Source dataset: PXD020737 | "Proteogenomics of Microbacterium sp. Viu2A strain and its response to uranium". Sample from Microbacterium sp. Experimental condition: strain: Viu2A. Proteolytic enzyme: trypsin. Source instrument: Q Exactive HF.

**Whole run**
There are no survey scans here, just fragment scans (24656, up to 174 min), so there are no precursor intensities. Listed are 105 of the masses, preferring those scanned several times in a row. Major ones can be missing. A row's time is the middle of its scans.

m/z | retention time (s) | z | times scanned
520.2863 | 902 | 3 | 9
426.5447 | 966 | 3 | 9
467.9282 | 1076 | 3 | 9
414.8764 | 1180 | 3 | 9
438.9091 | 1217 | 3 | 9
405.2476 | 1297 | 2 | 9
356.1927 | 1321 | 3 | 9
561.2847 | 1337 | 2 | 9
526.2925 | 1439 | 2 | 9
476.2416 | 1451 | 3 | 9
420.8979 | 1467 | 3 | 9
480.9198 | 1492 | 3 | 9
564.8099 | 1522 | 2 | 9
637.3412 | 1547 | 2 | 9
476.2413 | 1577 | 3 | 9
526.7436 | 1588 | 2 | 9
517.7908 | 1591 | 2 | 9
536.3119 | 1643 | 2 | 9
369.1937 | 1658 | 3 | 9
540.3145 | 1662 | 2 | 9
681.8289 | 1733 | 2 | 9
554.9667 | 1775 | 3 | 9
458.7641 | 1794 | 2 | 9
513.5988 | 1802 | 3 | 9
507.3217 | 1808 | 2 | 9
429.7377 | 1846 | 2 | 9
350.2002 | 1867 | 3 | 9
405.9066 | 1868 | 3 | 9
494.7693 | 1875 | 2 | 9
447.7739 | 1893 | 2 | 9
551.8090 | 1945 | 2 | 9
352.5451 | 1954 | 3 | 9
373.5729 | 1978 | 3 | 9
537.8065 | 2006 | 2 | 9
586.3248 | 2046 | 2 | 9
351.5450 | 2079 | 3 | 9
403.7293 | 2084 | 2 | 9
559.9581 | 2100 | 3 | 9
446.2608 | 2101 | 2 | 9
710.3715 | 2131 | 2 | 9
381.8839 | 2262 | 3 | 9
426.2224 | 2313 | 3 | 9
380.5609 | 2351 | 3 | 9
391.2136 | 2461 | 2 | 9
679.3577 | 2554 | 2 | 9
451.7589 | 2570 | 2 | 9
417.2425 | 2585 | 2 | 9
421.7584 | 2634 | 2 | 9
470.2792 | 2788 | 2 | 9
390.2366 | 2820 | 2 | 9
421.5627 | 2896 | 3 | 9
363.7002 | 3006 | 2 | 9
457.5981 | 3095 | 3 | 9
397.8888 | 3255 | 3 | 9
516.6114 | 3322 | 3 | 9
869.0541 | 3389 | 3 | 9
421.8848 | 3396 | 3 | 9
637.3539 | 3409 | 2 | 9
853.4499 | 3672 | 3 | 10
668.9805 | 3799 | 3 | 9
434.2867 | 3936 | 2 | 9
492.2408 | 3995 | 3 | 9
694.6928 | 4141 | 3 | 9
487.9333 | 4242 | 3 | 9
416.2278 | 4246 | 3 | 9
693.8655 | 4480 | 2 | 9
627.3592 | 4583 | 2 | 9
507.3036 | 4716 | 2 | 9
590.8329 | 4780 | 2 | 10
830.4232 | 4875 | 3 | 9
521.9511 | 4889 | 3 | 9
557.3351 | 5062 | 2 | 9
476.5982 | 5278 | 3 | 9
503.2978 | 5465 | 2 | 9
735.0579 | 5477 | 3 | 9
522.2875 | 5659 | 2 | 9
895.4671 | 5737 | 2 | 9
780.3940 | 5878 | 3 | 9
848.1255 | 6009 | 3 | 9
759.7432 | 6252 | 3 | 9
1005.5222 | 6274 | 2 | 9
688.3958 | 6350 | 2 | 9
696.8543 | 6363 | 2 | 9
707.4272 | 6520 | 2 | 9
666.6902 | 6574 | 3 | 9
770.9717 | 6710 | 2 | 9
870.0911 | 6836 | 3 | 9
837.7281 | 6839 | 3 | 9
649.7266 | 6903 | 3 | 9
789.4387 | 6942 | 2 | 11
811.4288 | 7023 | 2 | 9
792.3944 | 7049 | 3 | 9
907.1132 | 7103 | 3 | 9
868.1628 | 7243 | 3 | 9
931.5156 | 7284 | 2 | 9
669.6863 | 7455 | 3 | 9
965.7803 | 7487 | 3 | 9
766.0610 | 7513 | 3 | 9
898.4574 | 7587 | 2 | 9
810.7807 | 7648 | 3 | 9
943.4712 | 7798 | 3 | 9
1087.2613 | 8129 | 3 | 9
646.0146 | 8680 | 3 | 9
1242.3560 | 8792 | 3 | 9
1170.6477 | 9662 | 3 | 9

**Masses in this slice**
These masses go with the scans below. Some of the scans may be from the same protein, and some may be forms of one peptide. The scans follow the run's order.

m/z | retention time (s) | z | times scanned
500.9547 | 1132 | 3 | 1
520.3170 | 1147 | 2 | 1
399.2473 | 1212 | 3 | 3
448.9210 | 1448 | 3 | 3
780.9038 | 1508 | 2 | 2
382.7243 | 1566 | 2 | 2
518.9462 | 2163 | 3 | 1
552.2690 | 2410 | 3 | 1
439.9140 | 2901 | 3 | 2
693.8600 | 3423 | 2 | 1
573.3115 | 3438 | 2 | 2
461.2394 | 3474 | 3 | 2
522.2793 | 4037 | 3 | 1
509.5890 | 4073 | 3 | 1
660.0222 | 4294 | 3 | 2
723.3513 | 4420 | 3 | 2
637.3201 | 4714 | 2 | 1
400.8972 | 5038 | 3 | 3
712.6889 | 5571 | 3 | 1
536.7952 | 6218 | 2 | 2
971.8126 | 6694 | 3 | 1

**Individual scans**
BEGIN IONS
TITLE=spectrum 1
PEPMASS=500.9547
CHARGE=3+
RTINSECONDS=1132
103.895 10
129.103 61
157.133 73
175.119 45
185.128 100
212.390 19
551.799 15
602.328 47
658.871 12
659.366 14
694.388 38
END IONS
ID: IAITSEKPQTTRR (90%)
Peak identities: {"185.13": "b2+", "157.13": "a2+", "602.33": "y10++", "175.12": "y1+", "694.39": "y12++", "551.80": "y9++", "658.87": "y11++"}

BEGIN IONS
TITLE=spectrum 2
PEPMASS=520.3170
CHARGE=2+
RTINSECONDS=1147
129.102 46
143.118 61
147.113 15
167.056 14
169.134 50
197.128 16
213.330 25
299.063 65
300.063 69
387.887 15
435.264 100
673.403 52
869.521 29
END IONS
ID: VAPVVDRGVK (90%)
Peak identities: {"435.26": "y8++", "143.12": "a2+", "673.40": "y6+", "169.13": "int. PV-CO", "129.10": "y1-H2O+", "869.52": "y8+", "197.13": "int. PV", "147.11": "y1+"}

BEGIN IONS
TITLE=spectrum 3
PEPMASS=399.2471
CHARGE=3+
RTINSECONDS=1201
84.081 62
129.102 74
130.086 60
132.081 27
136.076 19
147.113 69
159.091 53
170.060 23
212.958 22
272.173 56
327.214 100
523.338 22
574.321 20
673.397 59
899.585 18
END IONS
ID: RVAPVVDRGVK (90%)
Peak identities: {"327.21": "b3+", "129.10": "y1-H2O+", "147.11": "y1+", "84.08": "immonium K-NH3", "130.09": "y1-NH3+", "673.40": "y6+", "523.34": "b5+", "574.32": "y5+"}

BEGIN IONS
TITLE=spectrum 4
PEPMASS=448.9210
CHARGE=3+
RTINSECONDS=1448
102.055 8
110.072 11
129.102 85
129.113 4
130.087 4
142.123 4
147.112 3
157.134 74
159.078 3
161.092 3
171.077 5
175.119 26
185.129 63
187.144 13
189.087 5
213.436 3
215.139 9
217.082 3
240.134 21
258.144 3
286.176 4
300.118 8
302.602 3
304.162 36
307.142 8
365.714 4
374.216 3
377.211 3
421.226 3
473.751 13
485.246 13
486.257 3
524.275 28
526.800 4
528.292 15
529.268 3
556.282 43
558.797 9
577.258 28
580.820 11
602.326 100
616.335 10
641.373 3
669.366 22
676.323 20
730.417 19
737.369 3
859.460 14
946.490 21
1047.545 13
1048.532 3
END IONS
Relative to scan 1, this peptide measures about 156.10 Da lighter. Shared peaks include scan 1's b2+ and y1+. Shifted by that mass, divided by the ion's charge: scan 1's y9++ to 473.75 (y8++ here), y10++ to 524.28 (y9++ here), y11++ to 580.82 (y10++ here), y12++ to 616.34 (y11++ here).
ID: IAITSEKPQTTR (99%)
Peak identities: {"602.33": "y5+", "157.13": "a2+", "185.13": "b2+", "524.28": "y9++", "175.12": "y1+", "240.13": "int. EK-H2O", "946.49": "y8+", "730.42": "y6+", "859.46": "y7+", "187.14": "int. IT-CO", "1047.55": "y9+", "473.75": "y8++", "580.82": "y10++", "616.34": "y11++", "215.14": "int. IT", "102.06": "immonium E", "189.09": "int. TS", "171.08": "int. TS-H2O", "365.71": "y6++", "286.18": "int. AIT", "129.11": "immonium R", "217.08": "int. SE", "377.21": "y3+", "161.09": "int. TS-CO", "258.14": "int. EK", "421.23": "y7-H2O++"}
Likely interfering peptide: RAEQALVSADER (3+), giving y2+ 304.16, b4+ 485.25, b5+ 556.28, y5+ 577.26, b6+ 669.37, y6+ 676.32

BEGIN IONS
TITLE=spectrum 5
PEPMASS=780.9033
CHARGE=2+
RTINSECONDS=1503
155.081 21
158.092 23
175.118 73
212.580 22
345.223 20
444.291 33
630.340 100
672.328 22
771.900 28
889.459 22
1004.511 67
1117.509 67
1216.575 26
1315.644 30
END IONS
ID: ATEVRDASTGEVVAR (99%)
Peak identities: {"630.34": "y12++", "175.12": "y1+", "1117.51": "b11+", "444.29": "y4+", "1315.64": "b13+", "771.90": "p-H2O++", "1216.58": "b12+", "158.09": "y1-NH3+", "672.33": "b6+", "155.08": "b2-H2O+", "345.22": "y3+"}

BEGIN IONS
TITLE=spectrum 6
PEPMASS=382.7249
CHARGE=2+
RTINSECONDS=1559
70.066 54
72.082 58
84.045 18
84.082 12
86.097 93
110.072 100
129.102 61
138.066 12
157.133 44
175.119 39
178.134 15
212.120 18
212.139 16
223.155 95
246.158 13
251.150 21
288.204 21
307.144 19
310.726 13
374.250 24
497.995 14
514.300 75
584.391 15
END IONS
ID: KFLSGGR (35%)
Peak identities: {"86.10": "immonium L/I", "175.12": "y1+", "84.08": "immonium K-NH3"}

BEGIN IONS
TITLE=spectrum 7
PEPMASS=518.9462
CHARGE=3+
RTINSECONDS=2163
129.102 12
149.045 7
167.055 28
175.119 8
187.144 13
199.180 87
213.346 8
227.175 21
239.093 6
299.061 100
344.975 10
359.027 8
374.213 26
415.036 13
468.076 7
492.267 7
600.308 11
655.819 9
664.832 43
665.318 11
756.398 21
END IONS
ID: LIESEARPVADAAGR (90%)
Peak identities: {"199.18": "a2+", "664.83": "y13++", "374.21": "y4+", "227.18": "b2+", "756.40": "y8+", "600.31": "y12++", "655.82": "y13-H2O++", "175.12": "y1+", "492.27": "y10++"}

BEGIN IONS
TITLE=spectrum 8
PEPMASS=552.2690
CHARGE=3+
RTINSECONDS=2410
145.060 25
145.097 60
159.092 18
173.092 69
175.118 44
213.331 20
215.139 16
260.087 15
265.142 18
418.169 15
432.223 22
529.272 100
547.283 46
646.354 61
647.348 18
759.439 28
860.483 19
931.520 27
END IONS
ID: SGDWVRPGEAAPGEAR (90%)
Peak identities: {"529.27": "y5+", "547.28": "y11-NH3++", "175.12": "y1+", "145.06": "b2+", "432.22": "y4+", "159.09": "immonium W", "265.14": "y5++", "260.09": "b3+"}
Likely interfering peptide: TAATIVSGEVR (2+), giving b2+ 173.09, y6+ 646.35, y7+ 759.44, y8+ 860.48, y9+ 931.52

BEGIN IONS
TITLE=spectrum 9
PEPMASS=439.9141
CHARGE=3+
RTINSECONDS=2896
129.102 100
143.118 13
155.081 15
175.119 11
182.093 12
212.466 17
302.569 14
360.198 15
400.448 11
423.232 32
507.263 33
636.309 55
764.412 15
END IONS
ID: QALAGIKEFQGR (90%)
Peak identities: {"636.31": "y5+", "507.26": "y4+", "423.23": "b5-H2O+", "764.41": "y6+", "360.20": "y3+", "182.09": "b2-H2O+", "175.12": "y1+"}

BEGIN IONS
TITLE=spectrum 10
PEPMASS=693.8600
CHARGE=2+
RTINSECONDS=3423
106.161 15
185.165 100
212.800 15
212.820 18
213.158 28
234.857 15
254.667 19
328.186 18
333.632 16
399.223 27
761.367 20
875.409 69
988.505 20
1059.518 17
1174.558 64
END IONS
ID: IVDAINAGDEIEK (90%)
Peak identities: {"185.17": "a2+", "875.41": "y8+", "1174.56": "y11+", "213.16": "b2+", "399.22": "b4+", "761.37": "y7+", "328.19": "b3+"}

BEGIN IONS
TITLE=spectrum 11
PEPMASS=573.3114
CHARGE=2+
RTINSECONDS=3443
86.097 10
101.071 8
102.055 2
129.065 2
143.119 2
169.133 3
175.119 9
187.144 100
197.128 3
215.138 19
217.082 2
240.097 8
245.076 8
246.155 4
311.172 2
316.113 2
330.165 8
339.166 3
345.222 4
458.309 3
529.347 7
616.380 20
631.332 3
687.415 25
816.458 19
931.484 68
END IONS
ID: TLDEASALVAR (99%)
Peak identities: {"187.14": "a2+", "931.48": "y9+", "687.42": "y7+", "616.38": "y6+", "215.14": "b2+", "816.46": "y8+", "86.10": "immonium L/I", "175.12": "y1+", "245.08": "int. DE", "330.17": "b3+", "529.35": "y5+", "345.22": "y3+", "246.16": "y2+", "197.13": "b2-H2O+", "458.31": "y4+", "316.11": "int. DEA", "217.08": "int. DE-CO", "102.06": "immonium E"}

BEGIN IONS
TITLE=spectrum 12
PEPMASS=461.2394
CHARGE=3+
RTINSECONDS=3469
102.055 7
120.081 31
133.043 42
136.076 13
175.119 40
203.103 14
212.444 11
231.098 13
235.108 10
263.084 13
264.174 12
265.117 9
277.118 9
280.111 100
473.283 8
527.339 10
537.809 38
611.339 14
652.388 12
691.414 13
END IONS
ID: C(+57.02)FEYLAAPVRR (99%)
Peak identities: {"280.11": "a2+", "133.04": "a1+", "175.12": "y1+", "537.81": "y9++", "120.08": "immonium F", "611.34": "y10++", "136.08": "immonium Y", "652.39": "y6-NH3+", "264.17": "y4++", "527.34": "y4+", "277.12": "int. FE", "473.28": "y8++", "102.06": "immonium E"}

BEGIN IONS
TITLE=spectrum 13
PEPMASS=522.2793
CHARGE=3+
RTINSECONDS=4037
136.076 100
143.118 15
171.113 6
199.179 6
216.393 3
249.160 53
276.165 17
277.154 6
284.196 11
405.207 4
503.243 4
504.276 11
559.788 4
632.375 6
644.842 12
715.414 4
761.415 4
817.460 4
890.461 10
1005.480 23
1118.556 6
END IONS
ID: YLGLLDEEKVETR (99%)
Peak identities: {"136.08": "immonium Y", "249.16": "a2+", "1005.48": "y8+", "276.17": "y2+", "143.12": "int. LG-CO", "644.84": "y11++", "284.20": "int. LGL", "504.28": "y4+", "890.46": "y7+", "277.15": "b2+", "1118.56": "y9+", "171.11": "int. LG", "632.38": "y5+", "503.24": "y8++", "761.42": "y6+", "405.21": "y3+", "559.79": "y9++"}

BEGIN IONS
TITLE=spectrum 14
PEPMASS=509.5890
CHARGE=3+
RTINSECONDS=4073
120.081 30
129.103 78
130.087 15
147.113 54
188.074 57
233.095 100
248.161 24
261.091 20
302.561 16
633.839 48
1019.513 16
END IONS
ID: MEFSERLDSLATK (90%)
Peak identities: {"233.10": "a2+", "129.10": "y1-H2O+", "147.11": "y1+", "633.84": "y11++", "120.08": "immonium F", "248.16": "y2+", "261.09": "b2+", "130.09": "y1-NH3+"}

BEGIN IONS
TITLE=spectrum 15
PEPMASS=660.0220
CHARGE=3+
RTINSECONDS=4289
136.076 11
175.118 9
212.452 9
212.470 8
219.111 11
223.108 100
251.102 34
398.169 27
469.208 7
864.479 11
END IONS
ID: SYFAVLLDDNNRKPVAR (90%)
Peak identities: {"223.11": "a2+", "251.10": "b2+", "398.17": "b3+", "136.08": "immonium Y", "864.48": "y15++", "219.11": "int. FA", "175.12": "y1+", "469.21": "b4+"}

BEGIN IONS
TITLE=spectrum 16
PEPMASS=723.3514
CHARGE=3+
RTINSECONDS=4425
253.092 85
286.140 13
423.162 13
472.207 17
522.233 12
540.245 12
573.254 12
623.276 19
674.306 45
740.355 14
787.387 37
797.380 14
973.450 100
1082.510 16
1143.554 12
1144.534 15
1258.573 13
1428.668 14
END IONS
ID: DHSTVTVGIDGIGELTTHC(+57.02)R (99%)
Peak identities: {"973.45": "y8+", "253.09": "b2+", "674.31": "y5+", "787.39": "y6+", "623.28": "b6-H2O+", "472.21": "y3+", "1082.51": "b11+", "740.36": "b7+", "797.38": "b8+", "423.16": "b4-H2O+", "1258.57": "y11+", "286.14": "int. GID", "522.23": "b5-H2O+", "573.25": "y4+", "540.25": "b5+", "1143.55": "y10+"}

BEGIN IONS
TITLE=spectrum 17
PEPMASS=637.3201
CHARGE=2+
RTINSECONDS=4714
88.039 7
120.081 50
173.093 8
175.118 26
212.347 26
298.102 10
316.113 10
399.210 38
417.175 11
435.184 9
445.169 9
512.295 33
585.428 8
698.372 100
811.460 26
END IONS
ID: EADFLWISHR (99%)
Peak identities: {"698.37": "y5+", "120.08": "immonium F", "399.21": "y3+", "512.30": "y4+", "811.46": "y6+", "175.12": "y1+", "316.11": "b3+", "298.10": "b3-H2O+", "445.17": "b4-H2O+", "173.09": "a2+", "88.04": "immonium D"}

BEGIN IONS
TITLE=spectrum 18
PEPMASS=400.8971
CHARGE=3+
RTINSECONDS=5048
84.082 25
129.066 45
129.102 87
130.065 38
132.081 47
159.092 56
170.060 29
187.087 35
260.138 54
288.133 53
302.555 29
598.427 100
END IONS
ID: TWWEPLLKK (90%)
Peak identities: {"598.43": "y5+", "129.10": "y1-H2O+", "159.09": "immonium W", "260.14": "a2+", "288.13": "b2+", "84.08": "immonium K-NH3"}

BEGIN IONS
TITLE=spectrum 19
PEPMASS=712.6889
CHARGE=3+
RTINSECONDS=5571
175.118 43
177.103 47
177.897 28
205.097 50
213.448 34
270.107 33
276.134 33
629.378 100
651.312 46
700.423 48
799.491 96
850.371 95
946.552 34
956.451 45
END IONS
ID: HVDGSEGPAPDGAFVAPMLLR (90%)
Peak identities: {"629.38": "y5+", "799.49": "y7+", "850.37": "b9+", "205.10": "b4++", "700.42": "y6+", "175.12": "y1+", "946.55": "y8+", "276.13": "int. GAF", "270.11": "int. PDG"}

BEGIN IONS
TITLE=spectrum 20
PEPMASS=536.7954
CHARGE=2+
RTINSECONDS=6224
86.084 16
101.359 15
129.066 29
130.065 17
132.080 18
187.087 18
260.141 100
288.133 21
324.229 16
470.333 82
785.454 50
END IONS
ID: TWWEPLLK (90%)
Peak identities: {"260.14": "a2+", "470.33": "y4+", "785.45": "y6+", "288.13": "b2+", "324.23": "int. PLL"}

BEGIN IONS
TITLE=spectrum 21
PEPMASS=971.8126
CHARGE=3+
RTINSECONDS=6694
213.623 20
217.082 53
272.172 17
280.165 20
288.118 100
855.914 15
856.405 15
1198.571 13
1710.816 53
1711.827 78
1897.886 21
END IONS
ID: TDAAPTVFTLWPNSLTGHEQTTSWPR (60%)
Peak identities: {"288.12": "b3+", "1711.83": "y15+ M+1", "217.08": "b2+", "1710.82": "y15+", "272.17": "y2+", "855.91": "y15++"}

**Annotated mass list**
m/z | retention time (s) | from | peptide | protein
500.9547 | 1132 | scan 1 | IAITSEKPQTTRR | era
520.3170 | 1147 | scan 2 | VAPVVDRGVK | DNA helicase (A0A4Y4B0K4)
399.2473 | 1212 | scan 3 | RVAPVVDRGVK | DNA helicase (A0A4Y4B0K4)
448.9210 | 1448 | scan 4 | IAITSEKPQTTR | era
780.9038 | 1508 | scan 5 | ATEVRDASTGEVVAR | a variant or close relative of Putative phenylacetic acid degradation protein PaaN (A0A4Y4B432)
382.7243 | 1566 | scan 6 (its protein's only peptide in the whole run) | KFLSGGR (only a guess) | Sugar ABC transporter permease (A0A147EWZ1), if the peptide is right (rests on one peptide)
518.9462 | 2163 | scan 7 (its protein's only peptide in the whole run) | LIESEARPVADAAGR | Molybdopterin molybdenumtransferase (A0AAD3X0P7) (rests on one peptide)
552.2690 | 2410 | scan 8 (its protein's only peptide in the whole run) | SGDWVRPGEAAPGEAR | moaC (rests on one peptide)
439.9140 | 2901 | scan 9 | QALAGIKEFQGR | 3'-5' exonuclease (A0A4Y4B8M2)
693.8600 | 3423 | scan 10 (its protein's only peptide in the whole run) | IVDAINAGDEIEK | Cation diffusion facilitator family transporter (A0ACD4B7Z8) (rests on one peptide)
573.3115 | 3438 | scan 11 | TLDEASALVAR | Putative phenylacetic acid degradation protein PaaN (A0A4Y4B432)
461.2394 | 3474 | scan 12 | C(+57.02)FEYLAAPVRR | Alpha-ketoacid dehydrogenase subunit beta (A0A4Y4B7J1)
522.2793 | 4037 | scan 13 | YLGLLDEEKVETR | Type I restriction enzyme HsdR N-terminal domain-containing protein (A0AAJ5VBS8)
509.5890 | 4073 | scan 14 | MEFSERLDSLATK | Type I restriction enzyme HsdR N-terminal domain-containing protein (A0AAJ5VBS8)
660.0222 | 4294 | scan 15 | SYFAVLLDDNNRKPVAR | Type I restriction enzyme HsdR N-terminal domain-containing protein (A0AAJ5VBS8)
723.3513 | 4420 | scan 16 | DHSTVTVGIDGIGELTTHC(+57.02)R | Fumarylacetoacetate hydrolase family protein (A0AAJ5V8H9)
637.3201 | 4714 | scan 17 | EADFLWISHR | Iron-sulfur cluster-binding protein, RIESKE family (A0A4Y4B5T9)
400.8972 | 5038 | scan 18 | TWWEPLLKK | Iron-sulfur cluster-binding protein, RIESKE family (A0A4Y4B5T9)
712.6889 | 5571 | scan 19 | HVDGSEGPAPDGAFVAPMLLR | Putative phenylacetic acid degradation protein PaaN (A0A4Y4B432)
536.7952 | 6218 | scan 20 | TWWEPLLK | Iron-sulfur cluster-binding protein, RIESKE family (A0A4Y4B5T9)
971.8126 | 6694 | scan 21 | TDAAPTVFTLWPNSLTGHEQTTSWPR (uncertain) | Fumarylacetoacetate hydrolase family protein (A0AAJ5V8H9), if the peptide is right

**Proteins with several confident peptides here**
- Scans 1 and 4: 2 peptides of GTPase Era (era, A0AAD4A0A9, Microbacterium maritypicum). These scans cover residues 38-50 of its 304 residues.
- Scans 2 and 3: 2 peptides of DNA helicase (MLI01_01330, A0A4Y4B0K4, Microbacterium maritypicum). These scans cover residues 74-84 of its 178 residues.
- Scans 5, 11 and 19: 3 peptides of Putative phenylacetic acid degradation protein PaaN (MLI01_12710, A0A4Y4B432, Microbacterium maritypicum) or of its close relatives.
- Scans 13, 14 and 15: 3 peptides of Type I restriction enzyme HsdR N-terminal domain-containing protein (PWF71_01115, A0AAJ5VBS8, Microbacterium maritypicum). These scans cover residues 1-13, 299-315 and 324-336 of its 361 residues.
- Scans 17, 18 and 20: 3 peptides of Iron-sulfur cluster-binding protein, RIESKE family (F6W70_08500, A0A4Y4B5T9, Microbacterium maritypicum). These scans cover residues 51-60 and 335-343 of its 525 residues.